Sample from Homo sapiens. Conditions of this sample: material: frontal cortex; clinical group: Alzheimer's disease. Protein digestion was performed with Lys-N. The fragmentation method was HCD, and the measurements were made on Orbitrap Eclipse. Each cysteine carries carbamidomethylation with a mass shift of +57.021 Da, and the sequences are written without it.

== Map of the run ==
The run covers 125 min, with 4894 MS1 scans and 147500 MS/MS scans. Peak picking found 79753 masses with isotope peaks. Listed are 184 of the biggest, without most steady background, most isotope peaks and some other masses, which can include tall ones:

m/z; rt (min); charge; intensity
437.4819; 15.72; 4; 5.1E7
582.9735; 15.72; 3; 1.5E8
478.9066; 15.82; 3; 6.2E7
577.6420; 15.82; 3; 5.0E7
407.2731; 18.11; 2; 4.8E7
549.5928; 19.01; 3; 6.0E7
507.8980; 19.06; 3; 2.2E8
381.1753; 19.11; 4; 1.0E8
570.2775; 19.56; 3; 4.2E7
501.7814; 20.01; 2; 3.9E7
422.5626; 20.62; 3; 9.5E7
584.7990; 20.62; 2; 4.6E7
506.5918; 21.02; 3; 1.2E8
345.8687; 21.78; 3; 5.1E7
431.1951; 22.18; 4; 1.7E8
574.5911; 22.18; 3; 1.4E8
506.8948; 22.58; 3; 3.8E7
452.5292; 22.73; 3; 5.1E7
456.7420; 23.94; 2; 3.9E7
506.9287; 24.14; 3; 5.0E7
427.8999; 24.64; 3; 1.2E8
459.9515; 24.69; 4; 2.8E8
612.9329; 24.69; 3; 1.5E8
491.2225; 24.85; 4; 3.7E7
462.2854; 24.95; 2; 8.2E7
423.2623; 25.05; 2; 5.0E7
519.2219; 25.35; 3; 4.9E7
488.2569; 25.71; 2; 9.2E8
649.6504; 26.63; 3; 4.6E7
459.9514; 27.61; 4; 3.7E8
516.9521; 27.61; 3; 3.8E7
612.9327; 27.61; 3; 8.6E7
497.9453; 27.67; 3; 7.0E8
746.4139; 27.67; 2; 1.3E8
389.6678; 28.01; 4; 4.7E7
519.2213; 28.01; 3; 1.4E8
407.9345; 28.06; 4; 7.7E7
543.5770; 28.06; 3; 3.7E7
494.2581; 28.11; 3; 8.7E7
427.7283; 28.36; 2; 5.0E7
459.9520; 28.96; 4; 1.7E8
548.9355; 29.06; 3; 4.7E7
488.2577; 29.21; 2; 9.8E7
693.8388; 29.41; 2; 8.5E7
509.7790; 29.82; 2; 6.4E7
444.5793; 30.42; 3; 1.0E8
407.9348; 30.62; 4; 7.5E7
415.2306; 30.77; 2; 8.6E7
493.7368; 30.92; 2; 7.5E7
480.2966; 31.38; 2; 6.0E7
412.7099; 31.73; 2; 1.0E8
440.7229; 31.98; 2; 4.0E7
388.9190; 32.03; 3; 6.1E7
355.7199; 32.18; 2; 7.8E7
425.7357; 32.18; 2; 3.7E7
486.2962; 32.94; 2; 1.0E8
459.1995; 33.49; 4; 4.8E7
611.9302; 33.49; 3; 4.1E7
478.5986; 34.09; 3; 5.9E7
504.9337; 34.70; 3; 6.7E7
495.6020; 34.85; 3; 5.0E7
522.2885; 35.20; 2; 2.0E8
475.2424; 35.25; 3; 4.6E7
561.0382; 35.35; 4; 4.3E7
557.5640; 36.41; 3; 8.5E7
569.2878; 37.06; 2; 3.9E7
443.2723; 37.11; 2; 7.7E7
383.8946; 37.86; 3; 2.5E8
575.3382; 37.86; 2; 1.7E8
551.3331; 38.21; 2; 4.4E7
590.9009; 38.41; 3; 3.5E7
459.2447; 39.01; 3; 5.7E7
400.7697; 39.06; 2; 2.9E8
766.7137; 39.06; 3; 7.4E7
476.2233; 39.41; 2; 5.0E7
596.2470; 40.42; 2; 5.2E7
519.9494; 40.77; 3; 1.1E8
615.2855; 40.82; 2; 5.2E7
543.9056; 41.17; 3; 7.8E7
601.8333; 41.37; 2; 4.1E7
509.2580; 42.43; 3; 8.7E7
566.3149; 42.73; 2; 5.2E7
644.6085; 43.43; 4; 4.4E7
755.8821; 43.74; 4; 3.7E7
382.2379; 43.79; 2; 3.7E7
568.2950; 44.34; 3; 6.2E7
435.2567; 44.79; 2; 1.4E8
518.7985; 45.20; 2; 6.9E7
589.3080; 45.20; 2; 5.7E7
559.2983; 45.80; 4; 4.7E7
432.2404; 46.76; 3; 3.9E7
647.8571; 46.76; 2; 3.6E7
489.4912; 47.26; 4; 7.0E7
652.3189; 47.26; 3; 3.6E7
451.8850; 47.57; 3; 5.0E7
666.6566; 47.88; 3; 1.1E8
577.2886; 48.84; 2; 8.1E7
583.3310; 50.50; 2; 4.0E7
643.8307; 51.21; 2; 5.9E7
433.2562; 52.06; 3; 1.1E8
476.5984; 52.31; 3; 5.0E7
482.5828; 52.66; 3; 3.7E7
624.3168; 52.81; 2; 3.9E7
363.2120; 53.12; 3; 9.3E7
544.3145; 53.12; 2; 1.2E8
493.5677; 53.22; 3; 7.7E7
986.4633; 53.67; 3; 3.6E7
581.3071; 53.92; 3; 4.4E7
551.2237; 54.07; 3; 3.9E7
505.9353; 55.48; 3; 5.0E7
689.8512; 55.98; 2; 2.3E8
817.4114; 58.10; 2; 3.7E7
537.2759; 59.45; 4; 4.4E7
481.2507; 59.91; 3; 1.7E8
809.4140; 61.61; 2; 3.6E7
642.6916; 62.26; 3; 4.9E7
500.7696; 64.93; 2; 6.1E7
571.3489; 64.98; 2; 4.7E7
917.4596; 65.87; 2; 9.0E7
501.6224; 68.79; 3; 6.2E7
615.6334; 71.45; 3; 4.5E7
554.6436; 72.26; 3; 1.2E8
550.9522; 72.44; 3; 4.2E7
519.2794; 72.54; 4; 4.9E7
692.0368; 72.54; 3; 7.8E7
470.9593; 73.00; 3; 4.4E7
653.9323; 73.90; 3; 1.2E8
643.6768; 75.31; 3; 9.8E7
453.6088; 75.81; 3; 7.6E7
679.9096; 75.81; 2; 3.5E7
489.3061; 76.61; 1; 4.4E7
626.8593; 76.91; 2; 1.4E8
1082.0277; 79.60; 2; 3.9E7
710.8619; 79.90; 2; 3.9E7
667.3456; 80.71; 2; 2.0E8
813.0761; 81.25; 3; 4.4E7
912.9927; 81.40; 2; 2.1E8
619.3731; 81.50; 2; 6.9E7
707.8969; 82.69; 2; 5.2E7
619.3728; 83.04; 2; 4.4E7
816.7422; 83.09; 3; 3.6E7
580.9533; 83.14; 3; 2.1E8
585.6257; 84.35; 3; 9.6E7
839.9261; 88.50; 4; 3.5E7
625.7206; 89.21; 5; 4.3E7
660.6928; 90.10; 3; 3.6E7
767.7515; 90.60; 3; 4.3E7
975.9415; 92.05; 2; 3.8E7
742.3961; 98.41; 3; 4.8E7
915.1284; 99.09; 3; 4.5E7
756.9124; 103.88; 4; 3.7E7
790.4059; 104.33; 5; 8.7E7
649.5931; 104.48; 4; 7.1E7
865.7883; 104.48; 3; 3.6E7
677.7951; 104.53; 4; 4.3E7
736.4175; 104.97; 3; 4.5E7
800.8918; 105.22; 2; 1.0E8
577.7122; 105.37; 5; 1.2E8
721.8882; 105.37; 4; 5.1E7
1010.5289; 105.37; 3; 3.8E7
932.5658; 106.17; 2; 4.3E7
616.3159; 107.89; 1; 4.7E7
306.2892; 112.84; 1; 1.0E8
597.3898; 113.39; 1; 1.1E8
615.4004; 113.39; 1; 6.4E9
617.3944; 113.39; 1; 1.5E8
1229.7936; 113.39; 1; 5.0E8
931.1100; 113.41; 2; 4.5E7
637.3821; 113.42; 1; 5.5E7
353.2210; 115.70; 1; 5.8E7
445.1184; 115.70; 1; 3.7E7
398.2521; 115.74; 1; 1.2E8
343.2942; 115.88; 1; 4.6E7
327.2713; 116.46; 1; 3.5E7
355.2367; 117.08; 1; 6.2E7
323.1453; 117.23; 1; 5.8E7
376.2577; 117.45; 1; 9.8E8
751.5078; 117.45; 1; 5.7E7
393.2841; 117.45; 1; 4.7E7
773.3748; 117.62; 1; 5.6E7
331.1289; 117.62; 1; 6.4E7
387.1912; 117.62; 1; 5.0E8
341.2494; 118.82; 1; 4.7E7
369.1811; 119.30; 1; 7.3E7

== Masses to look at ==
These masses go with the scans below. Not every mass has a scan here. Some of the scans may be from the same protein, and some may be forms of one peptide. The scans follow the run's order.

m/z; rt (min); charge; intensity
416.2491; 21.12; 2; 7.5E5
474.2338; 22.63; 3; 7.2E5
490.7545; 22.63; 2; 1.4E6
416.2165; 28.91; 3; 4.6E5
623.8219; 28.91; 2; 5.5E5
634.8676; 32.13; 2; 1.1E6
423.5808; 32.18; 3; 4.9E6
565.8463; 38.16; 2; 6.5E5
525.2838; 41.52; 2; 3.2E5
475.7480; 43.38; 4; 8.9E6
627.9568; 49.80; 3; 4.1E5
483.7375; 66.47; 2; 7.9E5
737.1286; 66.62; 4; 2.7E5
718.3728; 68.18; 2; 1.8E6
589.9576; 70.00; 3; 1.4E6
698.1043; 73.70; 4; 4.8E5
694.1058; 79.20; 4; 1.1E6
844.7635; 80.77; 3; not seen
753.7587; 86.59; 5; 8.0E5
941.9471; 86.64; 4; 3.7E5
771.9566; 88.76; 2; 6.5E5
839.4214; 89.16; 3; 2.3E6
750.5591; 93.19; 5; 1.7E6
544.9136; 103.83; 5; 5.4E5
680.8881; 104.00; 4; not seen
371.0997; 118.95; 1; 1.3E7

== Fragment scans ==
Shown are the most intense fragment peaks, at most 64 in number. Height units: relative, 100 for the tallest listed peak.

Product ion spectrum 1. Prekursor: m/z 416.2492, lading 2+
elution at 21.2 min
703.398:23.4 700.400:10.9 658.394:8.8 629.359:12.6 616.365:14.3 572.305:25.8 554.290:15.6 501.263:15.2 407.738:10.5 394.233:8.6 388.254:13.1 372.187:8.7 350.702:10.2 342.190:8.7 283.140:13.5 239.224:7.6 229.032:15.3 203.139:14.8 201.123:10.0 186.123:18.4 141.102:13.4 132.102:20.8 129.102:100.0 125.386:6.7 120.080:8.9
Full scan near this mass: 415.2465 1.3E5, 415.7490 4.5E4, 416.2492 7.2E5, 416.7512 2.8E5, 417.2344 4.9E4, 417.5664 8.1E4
Matched peaks: 132.102: y1 | 203.139: y2 | 342.190: b7-NH3++ | 350.702: b7++ | 372.187: internal DGKA | 388.254: y4 | 407.738: p-NH3++ | 501.263: b5 | 616.365: y6 | 629.359: b6 | 700.400: b7 | 703.398: y7
Rank 1: KSLDGKAI
Reliability: moderate
Other contenders: KSEVQKL [very low]
Protein: RNA-binding motif protein, X chromosome (RBMX, P38159) (or a close relative), if the peptide is right

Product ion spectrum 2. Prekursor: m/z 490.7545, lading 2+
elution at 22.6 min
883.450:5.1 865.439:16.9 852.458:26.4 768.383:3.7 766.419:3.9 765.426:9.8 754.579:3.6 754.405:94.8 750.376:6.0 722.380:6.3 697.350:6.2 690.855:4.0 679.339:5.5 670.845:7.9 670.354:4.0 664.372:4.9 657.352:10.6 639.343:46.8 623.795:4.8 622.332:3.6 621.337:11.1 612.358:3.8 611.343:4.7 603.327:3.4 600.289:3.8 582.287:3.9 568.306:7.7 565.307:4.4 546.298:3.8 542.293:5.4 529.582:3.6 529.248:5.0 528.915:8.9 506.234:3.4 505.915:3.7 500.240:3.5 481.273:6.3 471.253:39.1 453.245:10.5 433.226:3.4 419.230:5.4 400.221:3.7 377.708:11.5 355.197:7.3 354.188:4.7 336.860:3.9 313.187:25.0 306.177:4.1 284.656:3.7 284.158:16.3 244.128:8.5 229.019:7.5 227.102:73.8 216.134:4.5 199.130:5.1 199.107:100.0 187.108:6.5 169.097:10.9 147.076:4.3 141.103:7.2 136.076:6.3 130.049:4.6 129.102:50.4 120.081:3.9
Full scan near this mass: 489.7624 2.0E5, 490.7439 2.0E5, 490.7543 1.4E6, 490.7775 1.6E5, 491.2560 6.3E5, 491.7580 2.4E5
Matched peaks: 169.097: y2-H2O | 187.108: y2 | 199.107: a2 | 216.134: internal SK | 227.102: b2 | 284.158: y3 | 313.187: internal PSK | 355.197: y4 | 377.708: y8++ | 400.221: internal PSKS | 433.226: b9++ | 471.253: internal PSKSA | 568.306: internal PSKSAP | 639.343: y7-H2O | 657.352: y7 | 679.339: b7-H2O | 697.350: b7 | 754.405: y8 | 865.439: b9 | 883.450: y9
Rank 1: PEPSKSAPAP
Reliability: very high
Protein: Histone H2B type 1-N (H2BC15, Q99877) (or a close relative)

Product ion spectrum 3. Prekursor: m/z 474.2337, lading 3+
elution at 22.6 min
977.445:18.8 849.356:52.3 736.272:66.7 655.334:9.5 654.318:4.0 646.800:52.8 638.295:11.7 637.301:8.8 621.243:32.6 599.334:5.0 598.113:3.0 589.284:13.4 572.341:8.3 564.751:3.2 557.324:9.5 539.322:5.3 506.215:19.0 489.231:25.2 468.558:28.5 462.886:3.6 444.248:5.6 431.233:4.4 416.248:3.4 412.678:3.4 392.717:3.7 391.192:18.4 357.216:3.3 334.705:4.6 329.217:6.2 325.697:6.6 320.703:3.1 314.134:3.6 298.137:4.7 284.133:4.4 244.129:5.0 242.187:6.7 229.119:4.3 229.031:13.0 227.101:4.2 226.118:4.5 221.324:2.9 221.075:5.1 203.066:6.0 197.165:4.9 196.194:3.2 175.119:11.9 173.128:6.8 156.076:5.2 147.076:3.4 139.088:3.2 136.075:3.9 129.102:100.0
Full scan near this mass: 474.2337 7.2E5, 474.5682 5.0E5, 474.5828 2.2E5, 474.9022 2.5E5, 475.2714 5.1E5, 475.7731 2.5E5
Matched peaks: 175.119: y1 | 203.066: internal DS | 226.118: b2-H2O | 227.101: b2-NH3 | 229.119: internal LD | 242.187: internal IK | 244.129: b2 | 314.134: b3-NH3 | 329.217: internal SIK | 334.705: b6-NH3++ | 391.192: y3 | 416.248: a4 | 444.248: b4 | 468.558: p-NH3+++ | 489.231: y8++ | 506.215: y4 | 572.341: b5 | 589.284: y10++ | 621.243: y5 | 638.295: y11-NH3++ | 646.800: y11++ | 736.272: y6 | 849.356: y7 | 977.445: y8
Rank 1: KDSIKLDDDSER
Reliability: very high
Protein: Cullin-associated NEDD8-dissociated protein 1 (CAND1, Q86VP6)

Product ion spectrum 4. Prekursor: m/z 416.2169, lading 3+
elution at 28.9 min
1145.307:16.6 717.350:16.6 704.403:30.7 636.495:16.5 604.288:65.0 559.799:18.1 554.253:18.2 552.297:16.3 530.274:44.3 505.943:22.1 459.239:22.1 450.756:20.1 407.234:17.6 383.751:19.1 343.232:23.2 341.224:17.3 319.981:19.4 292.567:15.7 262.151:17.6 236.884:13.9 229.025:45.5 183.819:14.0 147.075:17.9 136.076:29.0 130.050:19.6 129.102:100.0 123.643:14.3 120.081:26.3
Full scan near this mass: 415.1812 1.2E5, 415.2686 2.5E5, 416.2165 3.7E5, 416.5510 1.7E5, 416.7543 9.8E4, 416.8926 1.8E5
Matched peaks: 450.756: b8++ | 459.239: b4 | 530.274: b5 | 604.288: y5
Rank 1: KCVAALTRACP
Reliability: high
Protein: Cullin-associated NEDD8-dissociated protein 1 (CAND1, Q86VP6)

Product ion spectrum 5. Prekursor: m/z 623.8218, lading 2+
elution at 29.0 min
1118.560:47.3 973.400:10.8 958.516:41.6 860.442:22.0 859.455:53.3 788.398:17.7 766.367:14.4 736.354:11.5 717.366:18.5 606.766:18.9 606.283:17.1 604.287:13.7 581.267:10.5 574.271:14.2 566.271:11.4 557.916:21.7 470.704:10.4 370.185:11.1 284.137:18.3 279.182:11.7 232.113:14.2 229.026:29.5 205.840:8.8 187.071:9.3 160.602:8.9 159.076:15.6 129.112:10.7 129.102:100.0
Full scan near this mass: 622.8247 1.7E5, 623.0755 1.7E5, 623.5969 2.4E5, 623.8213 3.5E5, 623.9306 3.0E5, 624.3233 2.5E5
Matched peaks: 370.185: b3-H2O | 604.287: y5 | 717.366: y6 | 788.398: y7 | 859.455: y8 | 958.516: y9 | 1118.560: y10
Rank 1: KCVAALTRACP
Reliability: very high
Protein: Cullin-associated NEDD8-dissociated protein 1 (CAND1, Q86VP6)

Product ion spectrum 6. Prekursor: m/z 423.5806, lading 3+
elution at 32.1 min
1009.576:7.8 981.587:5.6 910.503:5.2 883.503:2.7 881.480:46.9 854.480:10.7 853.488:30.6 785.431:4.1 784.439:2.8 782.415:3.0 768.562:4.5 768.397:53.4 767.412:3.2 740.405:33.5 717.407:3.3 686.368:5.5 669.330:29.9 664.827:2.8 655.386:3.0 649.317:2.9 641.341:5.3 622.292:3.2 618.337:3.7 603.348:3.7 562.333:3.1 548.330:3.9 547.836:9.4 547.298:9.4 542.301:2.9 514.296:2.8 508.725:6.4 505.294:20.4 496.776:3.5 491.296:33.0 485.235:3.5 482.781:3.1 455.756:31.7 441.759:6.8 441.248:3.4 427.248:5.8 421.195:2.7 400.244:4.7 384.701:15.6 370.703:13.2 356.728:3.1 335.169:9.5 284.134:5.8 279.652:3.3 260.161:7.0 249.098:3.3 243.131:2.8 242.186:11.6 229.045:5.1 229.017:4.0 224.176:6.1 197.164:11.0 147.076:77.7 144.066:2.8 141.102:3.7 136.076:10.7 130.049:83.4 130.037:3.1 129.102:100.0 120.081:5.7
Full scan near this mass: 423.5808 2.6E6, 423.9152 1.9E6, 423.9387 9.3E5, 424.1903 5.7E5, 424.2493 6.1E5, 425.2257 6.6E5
Matched peaks: 130.049: y1-NH3 | 147.076: y1 | 224.176: b2-H2O | 242.186: b2 | 243.131: y2-NH3 | 260.161: y2 | 455.756: b8++ | 496.776: b9-NH3++ | 505.294: b9++ | 669.330: internal PETRGQ | 784.439: y7-NH3 | 910.503: b8 | 981.587: a9 | 1009.576: b9
Rank 1: KLPETRGQVLQ
Reliability: high
Protein: Synaptic vesicle glycoprotein 2A (SV2A, Q7L0J3)

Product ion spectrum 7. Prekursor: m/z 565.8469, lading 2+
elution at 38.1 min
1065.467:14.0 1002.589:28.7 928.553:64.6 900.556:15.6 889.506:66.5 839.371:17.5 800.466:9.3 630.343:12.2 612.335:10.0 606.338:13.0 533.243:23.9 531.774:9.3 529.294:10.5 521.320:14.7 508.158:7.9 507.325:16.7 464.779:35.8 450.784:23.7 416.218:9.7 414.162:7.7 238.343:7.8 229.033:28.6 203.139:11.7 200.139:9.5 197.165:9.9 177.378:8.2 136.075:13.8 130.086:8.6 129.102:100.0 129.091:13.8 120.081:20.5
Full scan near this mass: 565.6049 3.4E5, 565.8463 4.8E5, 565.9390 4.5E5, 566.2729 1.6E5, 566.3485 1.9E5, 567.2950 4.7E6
Matched peaks: 203.139: y2 | 464.779: b9++ | 521.320: b10++ | 889.506: y9 | 900.556: a9 | 928.553: b9 | 1002.589: y10
Rank 1: KITGRLTSAIA
Reliability: high
Protein: Cullin-associated NEDD8-dissociated protein 1 (CAND1, Q86VP6)
Another precursor seems to contribute: KADTLTPEECQQFK, 3+, precursor 565.61. Ions: 200.139: b2 | 529.294: b5 | 630.343: b6 | 839.371: y6 | 1065.467: y8

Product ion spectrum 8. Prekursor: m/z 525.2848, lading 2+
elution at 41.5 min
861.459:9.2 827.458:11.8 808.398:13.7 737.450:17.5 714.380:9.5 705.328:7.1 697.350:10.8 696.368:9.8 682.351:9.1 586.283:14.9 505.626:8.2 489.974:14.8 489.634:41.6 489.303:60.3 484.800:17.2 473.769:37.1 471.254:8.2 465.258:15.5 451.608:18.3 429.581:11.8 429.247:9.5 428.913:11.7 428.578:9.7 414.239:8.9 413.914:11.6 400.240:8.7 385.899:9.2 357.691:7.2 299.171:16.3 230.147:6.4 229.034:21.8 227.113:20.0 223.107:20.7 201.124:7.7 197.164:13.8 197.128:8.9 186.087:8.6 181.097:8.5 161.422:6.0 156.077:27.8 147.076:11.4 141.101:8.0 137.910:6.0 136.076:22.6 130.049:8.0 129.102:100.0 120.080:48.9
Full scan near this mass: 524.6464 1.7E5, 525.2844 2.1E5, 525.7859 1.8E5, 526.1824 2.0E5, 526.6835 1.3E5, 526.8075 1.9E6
Matched peaks: 120.080: Imm-F | 223.107: y2 | 357.691: b6++ | 471.254: b4 | 696.368: b6-H2O | 697.350: b6-NH3 | 714.380: b6 | 827.458: b7
Rank 1: KLDNKDLFG
Reliability: high
Protein: Copine-3 (CPNE3, O75131)

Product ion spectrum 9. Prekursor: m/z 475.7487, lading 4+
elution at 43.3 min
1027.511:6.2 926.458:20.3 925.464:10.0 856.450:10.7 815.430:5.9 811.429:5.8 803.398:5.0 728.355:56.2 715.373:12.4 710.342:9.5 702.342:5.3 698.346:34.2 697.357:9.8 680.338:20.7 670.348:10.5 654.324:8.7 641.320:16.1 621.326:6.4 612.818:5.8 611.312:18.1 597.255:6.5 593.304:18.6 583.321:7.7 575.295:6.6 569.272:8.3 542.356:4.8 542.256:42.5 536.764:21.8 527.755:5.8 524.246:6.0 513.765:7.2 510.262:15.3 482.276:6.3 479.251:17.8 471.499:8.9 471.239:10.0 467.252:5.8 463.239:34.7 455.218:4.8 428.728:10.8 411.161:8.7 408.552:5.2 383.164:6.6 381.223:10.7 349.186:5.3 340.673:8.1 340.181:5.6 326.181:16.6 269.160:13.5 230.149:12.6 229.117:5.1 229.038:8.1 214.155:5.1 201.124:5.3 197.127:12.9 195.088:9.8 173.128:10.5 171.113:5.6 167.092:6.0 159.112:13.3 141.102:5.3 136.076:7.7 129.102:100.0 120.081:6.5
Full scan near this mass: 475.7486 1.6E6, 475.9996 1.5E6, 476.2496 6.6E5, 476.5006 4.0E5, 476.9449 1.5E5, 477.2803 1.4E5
Matched peaks: 141.102: b3-H2O++ | 214.155: b4++ | 269.160: y2 | 428.728: y7++ | 471.239: p-H2O++++ | 471.499: p-NH3++++ | 513.765: b10-H2O++ | 527.755: y9-H2O++ | 536.764: y9++ | 811.429: b8-NH3 | 856.450: y7 | 1027.511: b10-NH3
Rank 1: KAVKNSAESEGM[Oxidation]RRAHI
Reliability: high
Protein: Xaa-Pro aminopeptidase 1 (XPNPEP1, Q9NQW7)
Another precursor seems to contribute: QIRETSLDTKSVSEGHL, 4+, precursor 475.75. Ions: 326.181: y3 | 542.256: y5 | 641.320: y6 | 715.373: b6 | 728.355: y7

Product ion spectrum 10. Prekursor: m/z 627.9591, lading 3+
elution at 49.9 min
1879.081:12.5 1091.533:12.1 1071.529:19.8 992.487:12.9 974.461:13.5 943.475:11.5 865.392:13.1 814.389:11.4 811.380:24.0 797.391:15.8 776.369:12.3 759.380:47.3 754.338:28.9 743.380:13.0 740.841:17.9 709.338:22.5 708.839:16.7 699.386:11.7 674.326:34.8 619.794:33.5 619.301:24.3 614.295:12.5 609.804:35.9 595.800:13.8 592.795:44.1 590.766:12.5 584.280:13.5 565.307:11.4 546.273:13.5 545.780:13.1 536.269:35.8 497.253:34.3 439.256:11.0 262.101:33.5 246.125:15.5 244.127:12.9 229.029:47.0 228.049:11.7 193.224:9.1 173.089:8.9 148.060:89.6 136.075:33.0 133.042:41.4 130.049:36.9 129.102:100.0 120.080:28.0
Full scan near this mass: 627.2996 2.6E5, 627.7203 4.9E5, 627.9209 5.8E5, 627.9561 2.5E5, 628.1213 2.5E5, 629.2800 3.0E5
Matched peaks: 120.080: Imm-F | 130.049: y1-H2O | 133.042: Imm-C(cam) | 148.060: y1 | 262.101: y2 | 536.269: b10++ | 609.804: b11++ | 674.326: b12++ | 754.338: b13++ | 1071.529: b10
Rank 1: KEASRSSPVEFECINE
Reliability: high
Protein: Copine-3 (CPNE3, O75131)

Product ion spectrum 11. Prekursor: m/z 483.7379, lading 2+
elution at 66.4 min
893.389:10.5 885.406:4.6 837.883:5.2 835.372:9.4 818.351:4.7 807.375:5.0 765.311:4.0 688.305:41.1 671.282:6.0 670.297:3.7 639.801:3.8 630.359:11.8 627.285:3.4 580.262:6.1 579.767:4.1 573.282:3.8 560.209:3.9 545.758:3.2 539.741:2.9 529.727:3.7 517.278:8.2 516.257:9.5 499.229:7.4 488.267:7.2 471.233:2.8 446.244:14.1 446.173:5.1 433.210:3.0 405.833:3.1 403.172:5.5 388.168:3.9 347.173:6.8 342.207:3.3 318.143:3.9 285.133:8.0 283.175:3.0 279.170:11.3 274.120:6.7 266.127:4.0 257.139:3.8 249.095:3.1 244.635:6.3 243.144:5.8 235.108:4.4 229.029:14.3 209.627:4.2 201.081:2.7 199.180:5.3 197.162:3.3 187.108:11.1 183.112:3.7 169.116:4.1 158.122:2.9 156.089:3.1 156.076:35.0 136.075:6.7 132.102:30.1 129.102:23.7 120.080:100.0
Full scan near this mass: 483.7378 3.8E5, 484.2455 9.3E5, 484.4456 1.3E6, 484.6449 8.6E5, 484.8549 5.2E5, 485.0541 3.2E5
Matched peaks: 120.080: Imm-F | 132.102: y1 | 243.144: b2 | 274.120: internal CI | 279.170: y2 | 403.172: b3 | 433.210: y4-H2O | 499.229: b4-NH3 | 516.257: b4 | 573.282: b5 | 670.297: b6-H2O | 671.282: b6-NH3 | 688.305: b6 | 807.375: a7 | 818.351: b7-NH3 | 835.372: b7
Rank 1: KNCIGDFL
Reliability: very high
Protein: Cullin-associated NEDD8-dissociated protein 1 (CAND1, Q86VP6)
Another precursor seems to contribute: KAM[Oxidation]VALIDVFHQYSGREGDKH, 5+, precursor 484.25. Ions: 156.076: y1 | 347.173: b3 | 446.244: b4 | 517.278: b5 | 630.359: b6

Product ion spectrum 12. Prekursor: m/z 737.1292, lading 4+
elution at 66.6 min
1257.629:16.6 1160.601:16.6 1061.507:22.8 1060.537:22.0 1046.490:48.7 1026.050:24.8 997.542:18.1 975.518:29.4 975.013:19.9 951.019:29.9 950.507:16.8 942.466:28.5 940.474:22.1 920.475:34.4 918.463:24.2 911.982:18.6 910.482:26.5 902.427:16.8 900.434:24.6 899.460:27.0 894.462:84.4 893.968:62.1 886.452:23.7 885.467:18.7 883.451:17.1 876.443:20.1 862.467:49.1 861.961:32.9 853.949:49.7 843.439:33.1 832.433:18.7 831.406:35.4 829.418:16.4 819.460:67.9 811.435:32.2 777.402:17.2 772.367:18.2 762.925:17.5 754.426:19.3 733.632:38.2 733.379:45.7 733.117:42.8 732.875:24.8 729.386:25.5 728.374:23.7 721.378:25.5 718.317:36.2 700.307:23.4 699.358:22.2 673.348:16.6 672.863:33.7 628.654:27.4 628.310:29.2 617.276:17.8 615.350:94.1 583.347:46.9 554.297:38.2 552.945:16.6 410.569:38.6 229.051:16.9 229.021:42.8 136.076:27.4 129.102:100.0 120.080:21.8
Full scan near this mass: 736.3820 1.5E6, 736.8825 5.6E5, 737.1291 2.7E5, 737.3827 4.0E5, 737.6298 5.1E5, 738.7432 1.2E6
Matched peaks: 410.569: y10+++ | 583.347: y10-CH4SO++ | 615.350: y10++ | 617.276: b6 | 672.863: y11++ | 700.307: b7-H2O | 718.317: b7 | 732.875: p-NH3++++ | 831.406: b8 | 843.439: y14++ | 885.467: y15-NH3++ | 893.968: y15++ | 894.462: y15++ iso1 | 900.434: b9-H2O | 950.507: y16++ | 1046.490: b10 | 1257.629: b23++
Rank 1: KACADATLSQITNNIDPVGRIQM[Oxidation]RTR
Reliability: high
Protein: Guanine nucleotide-binding protein G(I)/G(S)/G(T) subunit beta-1 (GNB1, P62873)

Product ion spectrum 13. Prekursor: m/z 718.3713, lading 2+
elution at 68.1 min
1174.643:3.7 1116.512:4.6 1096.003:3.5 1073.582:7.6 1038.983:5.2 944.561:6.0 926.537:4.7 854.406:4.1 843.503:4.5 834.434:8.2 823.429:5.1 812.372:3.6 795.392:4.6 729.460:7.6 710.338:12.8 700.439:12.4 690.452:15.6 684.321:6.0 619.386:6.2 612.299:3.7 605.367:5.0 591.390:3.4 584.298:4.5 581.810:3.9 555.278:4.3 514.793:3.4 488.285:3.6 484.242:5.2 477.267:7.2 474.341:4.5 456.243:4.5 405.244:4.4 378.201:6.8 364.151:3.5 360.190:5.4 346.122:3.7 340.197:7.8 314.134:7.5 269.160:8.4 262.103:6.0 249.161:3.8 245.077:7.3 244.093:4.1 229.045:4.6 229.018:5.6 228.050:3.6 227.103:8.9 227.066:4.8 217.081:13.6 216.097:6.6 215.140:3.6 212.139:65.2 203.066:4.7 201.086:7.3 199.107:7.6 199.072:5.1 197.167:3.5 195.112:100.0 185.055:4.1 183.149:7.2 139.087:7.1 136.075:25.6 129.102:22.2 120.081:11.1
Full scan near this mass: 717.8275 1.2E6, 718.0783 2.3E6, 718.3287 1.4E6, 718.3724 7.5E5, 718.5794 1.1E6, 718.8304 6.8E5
Matched peaks: 120.081: Imm-F | 244.093: y2-H2O | 245.077: y2-NH3 | 262.103: y2 | 346.122: y3-NH3 | 729.460: b7 | 843.503: b8 | 926.537: b9-H2O | 944.561: b9 | 1073.582: b10 | 1174.643: b11
Rank 1: KLFIGGLNTETNE
Reliability: high
Protein: RNA-binding motif protein, X chromosome (RBMX, P38159) (or a close relative)

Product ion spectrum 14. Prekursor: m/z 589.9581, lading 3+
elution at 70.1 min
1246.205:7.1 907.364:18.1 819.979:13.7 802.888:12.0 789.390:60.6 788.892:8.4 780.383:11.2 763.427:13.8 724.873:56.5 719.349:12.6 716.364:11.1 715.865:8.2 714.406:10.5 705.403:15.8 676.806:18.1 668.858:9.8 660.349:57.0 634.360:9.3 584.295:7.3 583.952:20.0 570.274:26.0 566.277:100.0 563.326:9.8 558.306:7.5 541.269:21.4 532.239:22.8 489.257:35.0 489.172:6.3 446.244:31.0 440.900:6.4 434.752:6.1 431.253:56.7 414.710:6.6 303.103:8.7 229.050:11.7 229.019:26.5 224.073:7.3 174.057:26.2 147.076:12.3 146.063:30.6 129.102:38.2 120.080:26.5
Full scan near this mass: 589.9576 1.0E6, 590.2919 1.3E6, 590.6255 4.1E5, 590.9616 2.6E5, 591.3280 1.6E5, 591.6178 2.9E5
Matched peaks: 120.080: Imm-F | 146.063: a1 | 147.076: y2 | 174.057: b1 | 303.103: b2 | 431.253: y8++ | 446.244: y12+++ | 489.172: b4 | 489.257: y13+++ | 532.239: b8++ | 558.306: y10-NH3++ | 563.326: y5 | 583.952: p-H2O+++ | 634.360: y6 | 660.349: y12-NH3++ | 668.858: y12++ | 676.806: b11++ | 705.403: y7 | 724.873: y13-NH3++ | 788.892: y14-H2O++ | 789.390: y14-NH3++ | 802.888: b13-NH3++ | 907.364: b7
Rank 1: [Acetyl]-MEEGFRDRAAFIRGA
Reliability: very high
Protein: Synaptic vesicle glycoprotein 2A (SV2A, Q7L0J3)

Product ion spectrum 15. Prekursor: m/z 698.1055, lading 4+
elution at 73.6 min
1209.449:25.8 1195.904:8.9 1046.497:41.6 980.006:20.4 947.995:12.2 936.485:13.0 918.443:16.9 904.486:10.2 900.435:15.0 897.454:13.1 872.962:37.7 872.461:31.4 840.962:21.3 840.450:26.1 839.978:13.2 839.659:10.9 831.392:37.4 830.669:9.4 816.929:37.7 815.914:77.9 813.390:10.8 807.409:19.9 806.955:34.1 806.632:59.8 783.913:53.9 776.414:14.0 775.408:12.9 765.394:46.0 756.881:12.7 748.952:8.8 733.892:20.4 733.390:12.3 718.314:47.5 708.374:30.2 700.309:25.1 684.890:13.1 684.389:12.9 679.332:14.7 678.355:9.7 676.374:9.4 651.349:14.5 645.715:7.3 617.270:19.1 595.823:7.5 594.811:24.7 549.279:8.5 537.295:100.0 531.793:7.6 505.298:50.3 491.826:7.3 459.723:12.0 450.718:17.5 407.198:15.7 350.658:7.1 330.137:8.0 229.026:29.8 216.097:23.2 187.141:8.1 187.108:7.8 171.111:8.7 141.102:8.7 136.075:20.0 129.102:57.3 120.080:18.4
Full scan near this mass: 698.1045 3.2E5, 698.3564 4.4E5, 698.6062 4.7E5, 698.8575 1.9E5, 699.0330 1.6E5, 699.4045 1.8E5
Relative to scan 12, this peptide measures about 156.09 Da lighter. The peaks in common include scan 12's b6, b7, b8 and b10. Shifted by that mass, divided by the ion's charge: that scan's y10++ to 537.295 (y9++ here), y11++ to 594.811 (y10++ here), y14++ to 765.394 (y13++ here), y15++ to 815.914 (y14++ here), y16++ to 872.461 (y15++ here).
Matched peaks: 216.097: internal SQ | 350.658: b7-H2O++ | 407.198: b8-H2O++ | 450.718: b9-H2O++ | 459.723: b9++ | 505.298: y9-CH4SO++ | 537.295: y9++ | 594.811: y10++ | 617.270: b6 | 651.349: y11++ | 676.374: y12-CH4SO++ | 679.332: b13-NH3++ | 700.309: b7-H2O | 708.374: y12++ | 718.314: b7 | 756.881: y13-NH3++ | 765.394: y13++ | 807.409: y14-NH3++ | 813.390: b8-H2O | 815.914: y14++ | 831.392: b8 | 872.461: y15++ | 872.962: y15++ iso1 | 900.435: b9-H2O | 904.486: y16-CH4SO++ | 918.443: b9 | 936.485: y16++ | 980.006: y17++ | 1046.497: b10
Rank 1: KACADATLSQITNNIDPVGRIQM[Oxidation]RT
Reliability: high
Protein: Guanine nucleotide-binding protein G(I)/G(S)/G(T) subunit beta-1 (GNB1, P62873)

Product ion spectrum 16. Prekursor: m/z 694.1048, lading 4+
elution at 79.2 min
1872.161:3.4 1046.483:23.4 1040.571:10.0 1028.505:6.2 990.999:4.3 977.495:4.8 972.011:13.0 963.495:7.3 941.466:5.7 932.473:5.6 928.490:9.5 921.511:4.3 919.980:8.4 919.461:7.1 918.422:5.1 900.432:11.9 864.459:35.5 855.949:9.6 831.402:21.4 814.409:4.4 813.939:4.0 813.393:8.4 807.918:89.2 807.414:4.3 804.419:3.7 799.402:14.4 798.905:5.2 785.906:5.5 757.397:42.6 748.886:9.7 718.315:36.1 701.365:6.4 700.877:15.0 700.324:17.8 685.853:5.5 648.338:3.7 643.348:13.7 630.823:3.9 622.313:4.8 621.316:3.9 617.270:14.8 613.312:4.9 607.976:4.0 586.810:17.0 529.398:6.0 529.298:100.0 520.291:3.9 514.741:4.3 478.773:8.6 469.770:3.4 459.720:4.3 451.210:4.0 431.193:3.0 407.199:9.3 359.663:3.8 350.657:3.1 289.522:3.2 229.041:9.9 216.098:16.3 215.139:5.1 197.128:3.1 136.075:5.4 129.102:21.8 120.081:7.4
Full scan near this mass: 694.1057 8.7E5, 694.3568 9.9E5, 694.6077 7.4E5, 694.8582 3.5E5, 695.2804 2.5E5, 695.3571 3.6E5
Against scan 15, the neutral mass is about 16.00 Da lighter. Recurring here: that scan's b6, b7, b8, b9, b9++ and b10. Shifted by that mass, divided by the ion's charge: scan 15's y9++ to 529.298, y10++ to 586.810, y11++ to 643.348, y13++ to 757.397, y14++ to 807.918.
Matched peaks: 197.128: internal PV | 215.139: internal TL | 216.098: internal SQ | 350.657: b7-H2O++ | 359.663: b7++ | 407.199: b8-H2O++ | 451.210: b9-NH3++ | 459.720: b9++ | 514.741: b10-H2O++ | 520.291: y9-H2O++ | 529.298: y9++ | 586.810: y10++ | 617.270: b6 | 630.823: b12++ | 643.348: y11++ | 648.338: y5 | 718.315: b7 | 748.886: y13-NH3++ | 757.397: y13++ | 798.905: y14-H2O++ | 799.402: y14-NH3++ | 807.918: y14++ | 813.393: b8-H2O | 831.402: b8 | 855.949: y15-NH3++ | 864.459: y15++ | 900.432: b9-H2O | 918.422: b9 | 919.980: y16-NH3++ | 928.490: y16++ | 963.495: y17-NH3++ | 972.011: y17++ | 1040.571: y9-NH3 | 1046.483: b10
Rank 1: KACADATLSQITNNIDPVGRIQMRT
Reliability: high
Protein: Guanine nucleotide-binding protein G(I)/G(S)/G(T) subunit beta-1 (GNB1, P62873)

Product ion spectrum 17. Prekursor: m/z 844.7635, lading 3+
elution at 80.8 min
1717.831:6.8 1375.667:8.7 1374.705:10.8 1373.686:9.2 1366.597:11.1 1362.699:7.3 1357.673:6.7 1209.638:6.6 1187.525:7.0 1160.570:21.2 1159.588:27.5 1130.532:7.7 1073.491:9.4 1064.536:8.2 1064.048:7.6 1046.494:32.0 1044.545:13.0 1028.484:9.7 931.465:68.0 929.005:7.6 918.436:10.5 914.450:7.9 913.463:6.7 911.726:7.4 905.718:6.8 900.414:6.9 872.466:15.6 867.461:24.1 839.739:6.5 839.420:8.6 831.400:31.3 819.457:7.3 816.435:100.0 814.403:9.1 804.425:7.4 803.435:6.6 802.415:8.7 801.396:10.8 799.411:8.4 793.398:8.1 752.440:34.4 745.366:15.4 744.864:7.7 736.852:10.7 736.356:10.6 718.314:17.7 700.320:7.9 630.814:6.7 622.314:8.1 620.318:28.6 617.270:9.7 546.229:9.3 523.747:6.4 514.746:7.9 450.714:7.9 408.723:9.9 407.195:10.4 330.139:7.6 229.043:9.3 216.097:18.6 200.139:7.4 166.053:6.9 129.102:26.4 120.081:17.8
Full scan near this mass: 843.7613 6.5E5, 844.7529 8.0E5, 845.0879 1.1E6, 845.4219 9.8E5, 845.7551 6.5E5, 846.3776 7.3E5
Relative to scan 15, the neutral mass is about 257.12 Da lighter. Recurring here: that scan's b6, b7, b8, b9 and b10. Shifted by that mass, divided by the ion's charge: that scan's y9++ to 408.723 (y7++ here).
Matched peaks: 166.053: y1 | 200.139: b2 | 216.097: internal SQ | 330.139: internal TNN | 407.195: y3 | 408.723: y7++ | 450.714: b9-H2O++ | 514.746: b10-H2O++ | 523.747: b10++ | 546.229: b5 | 617.270: b6 | 620.318: y5 | 630.814: b12++ | 718.314: b7 | 736.356: b14-NH3++ | 736.852: b14-NH3++ iso1 | 744.864: b14++ | 752.440: y7-CH4SO | 799.411: y7-NH3 | 801.396: b15++ | 816.435: y7 | 831.400: b8 | 867.461: y8-CH4SO | 900.414: b9-H2O | 913.463: y8-H2O | 914.450: y8-NH3 | 918.436: b9 | 931.465: y8 | 1028.484: b10-H2O | 1044.545: y9 | 1046.494: b10 | 1159.588: b11 | 1373.686: y12
Rank 1: KACADATLSQITNNIDPVGRIQM[Oxidation]
Reliability: high
Protein: Guanine nucleotide-binding protein G(I)/G(S)/G(T) subunit beta-1 (GNB1, P62873)

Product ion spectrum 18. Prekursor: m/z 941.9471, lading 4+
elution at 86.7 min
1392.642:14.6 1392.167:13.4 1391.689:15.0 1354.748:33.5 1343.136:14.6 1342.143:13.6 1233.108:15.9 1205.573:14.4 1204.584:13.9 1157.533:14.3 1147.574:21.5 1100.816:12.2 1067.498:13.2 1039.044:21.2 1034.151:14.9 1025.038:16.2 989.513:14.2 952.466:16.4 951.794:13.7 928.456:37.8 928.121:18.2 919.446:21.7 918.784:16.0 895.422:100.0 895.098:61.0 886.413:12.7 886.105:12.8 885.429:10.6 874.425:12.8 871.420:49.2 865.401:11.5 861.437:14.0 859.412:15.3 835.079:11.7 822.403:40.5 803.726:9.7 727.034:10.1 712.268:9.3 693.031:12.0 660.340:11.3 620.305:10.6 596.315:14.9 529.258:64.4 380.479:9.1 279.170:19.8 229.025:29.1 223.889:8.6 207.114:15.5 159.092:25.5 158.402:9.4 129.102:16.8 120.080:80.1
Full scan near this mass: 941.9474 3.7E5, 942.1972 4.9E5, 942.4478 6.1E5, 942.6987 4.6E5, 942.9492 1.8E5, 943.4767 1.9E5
Matched peaks: 120.080: Imm-F | 159.092: Imm-W | 279.170: y2 | 596.315: b12++ | 693.031: b20+++ | 822.403: b24+++ | 871.420: b25+++ | 895.098: b26+++ | 928.121: b27+++ | 928.456: b27+++ iso1 | 951.794: b28+++ | 989.513: b19++ | 1039.044: b20++ | 1204.584: b23++ | 1233.108: b24++ | 1342.143: b26++ | 1391.689: b27++
Rank 1: KADRAGVLAGHDNRVSCLGVTDDGM[Oxidation]AVATGSWDSFL
Reliability: high
Protein: Guanine nucleotide-binding protein G(I)/G(S)/G(T) subunit beta-1 (GNB1, P62873)

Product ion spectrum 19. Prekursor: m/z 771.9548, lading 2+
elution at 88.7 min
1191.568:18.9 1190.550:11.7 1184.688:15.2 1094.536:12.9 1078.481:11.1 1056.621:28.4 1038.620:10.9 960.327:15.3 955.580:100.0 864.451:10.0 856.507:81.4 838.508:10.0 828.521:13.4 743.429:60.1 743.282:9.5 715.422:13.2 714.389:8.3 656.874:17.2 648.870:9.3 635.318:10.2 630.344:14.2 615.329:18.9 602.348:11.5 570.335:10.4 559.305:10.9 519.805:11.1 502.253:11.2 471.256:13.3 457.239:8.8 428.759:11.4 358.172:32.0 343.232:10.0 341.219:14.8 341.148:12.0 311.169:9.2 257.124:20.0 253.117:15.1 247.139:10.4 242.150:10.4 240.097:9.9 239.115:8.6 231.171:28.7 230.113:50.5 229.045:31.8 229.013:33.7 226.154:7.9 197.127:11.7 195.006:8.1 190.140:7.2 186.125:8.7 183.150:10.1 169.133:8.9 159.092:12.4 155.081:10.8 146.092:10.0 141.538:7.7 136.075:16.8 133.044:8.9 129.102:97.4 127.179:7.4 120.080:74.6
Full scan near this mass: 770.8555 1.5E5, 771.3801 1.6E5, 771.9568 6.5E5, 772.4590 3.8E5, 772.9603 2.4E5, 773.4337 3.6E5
Matched peaks: 231.171: y2 | 341.219: y3-H2O | 343.232: b3 | 358.172: internal TQQ | 428.759: b8++ | 457.239: internal VTQQ | 471.256: internal TQQL | 519.805: b10-H2O++ | 559.305: b5 | 602.348: a6 | 630.344: b6 | 656.874: b12++ | 743.429: b7 | 828.521: a8 | 838.508: b8-H2O | 856.507: b8 | 955.580: b9 | 1038.620: b10-H2O | 1056.621: b10 | 1184.688: b11
Rank 1: KITSEALLVTQQLV
Reliability: very high
Protein: Cullin-associated NEDD8-dissociated protein 1 (CAND1, Q86VP6)

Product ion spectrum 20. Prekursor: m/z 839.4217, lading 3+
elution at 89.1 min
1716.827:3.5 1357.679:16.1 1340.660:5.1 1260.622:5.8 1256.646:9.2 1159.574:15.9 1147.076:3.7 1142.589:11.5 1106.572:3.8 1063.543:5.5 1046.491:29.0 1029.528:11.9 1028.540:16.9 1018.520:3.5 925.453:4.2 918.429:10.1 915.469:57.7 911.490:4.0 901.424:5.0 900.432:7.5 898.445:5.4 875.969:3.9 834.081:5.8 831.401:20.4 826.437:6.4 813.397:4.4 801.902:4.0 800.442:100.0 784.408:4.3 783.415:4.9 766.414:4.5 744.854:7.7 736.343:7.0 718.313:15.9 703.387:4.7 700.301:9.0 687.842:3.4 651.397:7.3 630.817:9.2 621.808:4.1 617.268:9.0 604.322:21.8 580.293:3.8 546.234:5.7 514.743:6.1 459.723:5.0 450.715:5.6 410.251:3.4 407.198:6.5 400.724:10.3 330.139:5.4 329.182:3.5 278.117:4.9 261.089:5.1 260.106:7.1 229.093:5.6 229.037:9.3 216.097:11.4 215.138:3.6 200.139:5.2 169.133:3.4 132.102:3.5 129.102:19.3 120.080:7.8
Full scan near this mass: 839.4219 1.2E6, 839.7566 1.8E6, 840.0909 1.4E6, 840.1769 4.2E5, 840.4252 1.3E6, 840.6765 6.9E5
Relative to scan 17, the neutral mass is about 16.03 Da lighter. Shared peaks include that scan's b6, b7, b8, b9, b10, b11, b12++ and b14++. Moved by the same mass: that scan's y9 to 1028.540, y12 to 1357.679.
Matched peaks: 200.139: b2 | 215.138: internal TL | 216.097: internal SQ | 229.093: internal NN | 260.106: y2-H2O | 261.089: y2-NH3 | 278.117: y2 | 329.182: internal LSQ | 330.139: internal TNN | 400.724: y7++ | 407.198: b8-H2O++ | 410.251: internal PVGR | 450.715: b9-H2O++ | 459.723: b9++ | 514.743: b10-H2O++ | 546.234: b5 | 580.293: b11++ | 604.322: y5 | 617.268: b6 | 621.808: b12-H2O++ | 630.817: b12++ | 687.842: b13++ | 700.301: b7-H2O | 703.387: y6 | 718.313: b7 | 736.343: b14-NH3++ | 744.854: b14++ | 783.415: y7-NH3 | 800.442: y7 | 813.397: b8-H2O | 831.401: b8 | 898.445: y8-NH3 | 900.432: b9-H2O | 901.424: b9-NH3 | 915.469: y8 | 918.429: b9 | 1028.540: y9 | 1046.491: b10 | 1063.543: b20++ | 1142.589: y10 | 1159.574: b11 | 1256.646: y11 | 1260.622: b12 | 1340.660: y12-NH3 | 1357.679: y12 | 1716.827: b16
Rank 1: KACADATLSQITNNIDPVGRIQM
Reliability: very high
Protein: Guanine nucleotide-binding protein G(I)/G(S)/G(T) subunit beta-1 (GNB1, P62873)

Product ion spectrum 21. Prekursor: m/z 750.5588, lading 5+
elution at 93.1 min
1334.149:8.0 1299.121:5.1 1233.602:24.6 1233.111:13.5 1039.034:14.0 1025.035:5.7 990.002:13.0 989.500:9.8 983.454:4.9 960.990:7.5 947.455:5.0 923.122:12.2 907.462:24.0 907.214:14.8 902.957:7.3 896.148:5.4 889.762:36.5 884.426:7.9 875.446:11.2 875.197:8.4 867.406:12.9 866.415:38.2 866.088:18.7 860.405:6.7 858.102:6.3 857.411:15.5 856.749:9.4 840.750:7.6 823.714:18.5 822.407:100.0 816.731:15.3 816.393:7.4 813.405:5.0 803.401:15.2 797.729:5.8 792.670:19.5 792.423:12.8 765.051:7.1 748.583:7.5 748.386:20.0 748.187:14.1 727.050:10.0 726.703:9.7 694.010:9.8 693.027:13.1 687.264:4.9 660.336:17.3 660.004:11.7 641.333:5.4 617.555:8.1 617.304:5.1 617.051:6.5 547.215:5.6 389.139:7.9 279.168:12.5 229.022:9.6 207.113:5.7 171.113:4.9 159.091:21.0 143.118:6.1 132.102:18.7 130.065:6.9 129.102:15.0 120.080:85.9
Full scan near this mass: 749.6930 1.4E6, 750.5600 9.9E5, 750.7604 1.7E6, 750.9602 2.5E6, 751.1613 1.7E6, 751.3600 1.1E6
Relative to scan 18, this peptide measures about 16.00 Da lighter. Recurring here: scan 18's b19++, b20++, b20+++, b24++, b24+++ and y2. Moved by the same mass, divided by the ion's charge: that scan's b25+++ to 866.088, b26++ to 1334.149, b26+++ to 889.762.
Matched peaks: 120.080: Imm-F | 132.102: y1 | 143.118: internal LG-CO | 159.091: Imm-W | 171.113: internal LG | 279.168: y2 | 660.004: b19+++ | 660.336: b19+++ iso1 | 693.027: b20+++ | 726.703: b21+++ | 765.051: b22+++ | 803.401: b23+++ | 822.407: b24+++ | 866.088: b25+++ | 866.415: b25+++ iso1 | 889.762: b26+++ | 960.990: b18++ | 983.454: y9 | 989.500: b19++ | 990.002: b19++ iso1 | 1039.034: b20++ | 1233.111: b24++ | 1334.149: b26++
Rank 1: KADRAGVLAGHDNRVSCLGVTDDGMAVATGSWDSFL
Reliability: high
Protein: Guanine nucleotide-binding protein G(I)/G(S)/G(T) subunit beta-1 (GNB1, P62873)

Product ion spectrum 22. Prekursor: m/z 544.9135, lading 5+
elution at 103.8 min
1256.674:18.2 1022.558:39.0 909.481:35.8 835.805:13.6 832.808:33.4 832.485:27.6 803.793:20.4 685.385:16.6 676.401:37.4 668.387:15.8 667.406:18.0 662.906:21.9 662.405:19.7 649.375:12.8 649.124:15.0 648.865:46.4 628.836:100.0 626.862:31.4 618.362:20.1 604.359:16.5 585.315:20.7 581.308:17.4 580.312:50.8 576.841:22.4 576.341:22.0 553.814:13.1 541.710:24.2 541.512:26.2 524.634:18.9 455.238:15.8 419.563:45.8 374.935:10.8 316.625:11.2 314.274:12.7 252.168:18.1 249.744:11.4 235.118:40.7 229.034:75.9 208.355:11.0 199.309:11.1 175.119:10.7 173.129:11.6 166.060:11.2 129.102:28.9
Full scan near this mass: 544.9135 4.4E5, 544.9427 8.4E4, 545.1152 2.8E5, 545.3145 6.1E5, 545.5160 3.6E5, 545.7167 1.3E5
Matched peaks: 175.119: y1 | 235.118: internal PH | 252.168: y4++ | 419.563: y10+++ | 455.238: y7++ | 541.512: p-NH3^5 | 541.710: p-NH3^5 iso1 | 576.341: b10++ | 576.841: b10++ iso1 | 580.312: y9++ | 618.362: b11-NH3++ | 626.862: b11++ | 628.836: y10++ | 667.406: b12-H2O++ | 676.401: b12++ | 685.385: y11++ | 832.485: y21+++ | 909.481: y7 | 1022.558: y8 | 1256.674: y10
Rank 1: KPSLIRDLLDTVLPHLYNETKVR
Reliability: high
Protein: Cullin-associated NEDD8-dissociated protein 1 (CAND1, Q86VP6)

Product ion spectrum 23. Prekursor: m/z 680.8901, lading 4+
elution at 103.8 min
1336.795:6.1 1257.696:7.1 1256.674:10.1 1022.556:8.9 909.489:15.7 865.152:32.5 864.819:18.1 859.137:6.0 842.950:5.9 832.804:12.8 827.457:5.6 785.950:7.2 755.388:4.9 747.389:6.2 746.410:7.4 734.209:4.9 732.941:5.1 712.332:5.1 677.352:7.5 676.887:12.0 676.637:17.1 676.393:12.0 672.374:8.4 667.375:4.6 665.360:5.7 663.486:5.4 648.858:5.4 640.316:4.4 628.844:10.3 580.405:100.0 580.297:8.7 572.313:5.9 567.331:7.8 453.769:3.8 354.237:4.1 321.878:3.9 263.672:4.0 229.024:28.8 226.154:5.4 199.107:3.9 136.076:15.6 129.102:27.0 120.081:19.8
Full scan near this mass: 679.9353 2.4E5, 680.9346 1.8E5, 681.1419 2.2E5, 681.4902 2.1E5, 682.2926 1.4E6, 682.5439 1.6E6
Same neutral mass as scan 22, in a different charge state and at about the same time. Shared peaks include scan 22's b12++, y7, y8, y10 and y10++.
Matched peaks: 136.076: Imm-Y | 226.154: b2 | 453.769: b8-NH3++ | 567.331: b10-H2O++ | 628.844: y10++ | 676.393: b12++ | 676.637: p-NH3++++ | 676.887: p-NH3++++ iso1 | 732.941: b13++ | 746.410: y6 | 842.950: y14++ | 864.819: y22+++ | 865.152: y22+++ iso1 | 909.489: y7 | 1022.556: y8 | 1256.674: y10
Rank 1: KPSLIRDLLDTVLPHLYNETKVR
Reliability: high
Protein: Cullin-associated NEDD8-dissociated protein 1 (CAND1, Q86VP6)

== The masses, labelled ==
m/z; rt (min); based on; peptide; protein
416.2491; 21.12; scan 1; KSLDGKAI (uncertain); RBMX (or a close relative), if the peptide is right
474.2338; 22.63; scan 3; KDSIKLDDDSER; CAND1
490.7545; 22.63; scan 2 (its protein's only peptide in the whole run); PEPSKSAPAP; H2BC15 (or a close relative) (rests on one peptide)
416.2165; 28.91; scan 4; KCVAALTRACP; CAND1
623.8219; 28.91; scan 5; KCVAALTRACP; CAND1
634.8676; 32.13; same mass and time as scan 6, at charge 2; KLPETRGQVLQ; SV2A
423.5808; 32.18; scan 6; KLPETRGQVLQ; SV2A
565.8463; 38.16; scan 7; KITGRLTSAIA; CAND1
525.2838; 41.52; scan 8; KLDNKDLFG; CPNE3
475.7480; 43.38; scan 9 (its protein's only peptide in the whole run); KAVKNSAESEGM[Oxidation]RRAHI; XPNPEP1 (rests on one peptide)
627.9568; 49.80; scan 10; KEASRSSPVEFECINE; CPNE3
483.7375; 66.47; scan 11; KNCIGDFL; CAND1
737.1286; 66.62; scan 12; KACADATLSQITNNIDPVGRIQM[Oxidation]RTR; GNB1
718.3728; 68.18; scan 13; KLFIGGLNTETNE; RBMX (or a close relative)
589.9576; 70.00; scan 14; [Acetyl]-MEEGFRDRAAFIRGA; SV2A
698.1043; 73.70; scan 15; KACADATLSQITNNIDPVGRIQM[Oxidation]RT; GNB1
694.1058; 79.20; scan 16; KACADATLSQITNNIDPVGRIQMRT; GNB1
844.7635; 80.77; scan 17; KACADATLSQITNNIDPVGRIQM[Oxidation]; GNB1
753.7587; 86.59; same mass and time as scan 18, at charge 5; KADRAGVLAGHDNRVSCLGVTDDGM[Oxidation]AVATGSWDSFL; GNB1
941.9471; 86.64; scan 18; KADRAGVLAGHDNRVSCLGVTDDGM[Oxidation]AVATGSWDSFL; GNB1
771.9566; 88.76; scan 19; KITSEALLVTQQLV; CAND1
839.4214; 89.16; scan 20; KACADATLSQITNNIDPVGRIQM; GNB1
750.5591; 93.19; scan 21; KADRAGVLAGHDNRVSCLGVTDDGMAVATGSWDSFL; GNB1
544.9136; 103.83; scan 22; KPSLIRDLLDTVLPHLYNETKVR; CAND1
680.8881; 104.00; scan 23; KPSLIRDLLDTVLPHLYNETKVR; CAND1
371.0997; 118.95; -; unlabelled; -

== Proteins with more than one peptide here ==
- Scans 3, 4, 5, 7, 11, 19, 22 and 23: 6 peptides of Cullin-associated NEDD8-dissociated protein 1 (CAND1, Q86VP6). These scans cover residues 36-47, 133-143, 534-547, 801-811, 1005-1012 and 1037-1059 of its 1230 residues.
- Scans 6 and 14: 2 peptides of Synaptic vesicle glycoprotein 2A (SV2A, Q7L0J3). These scans cover residues 1-15 and 732-742 of its 742 residues.
- Scans 8 and 10: 2 peptides of Copine-3 (CPNE3, O75131). These scans cover residues 149-157 and 237-252 of its 537 residues.
- Scans 12, 15, 16, 17, 18, 20 and 21: 4 peptides of Guanine nucleotide-binding protein G(I)/G(S)/G(T) subunit beta-1 (GNB1, P62873). These scans cover residues 23-48 and 301-336 of its 340 residues.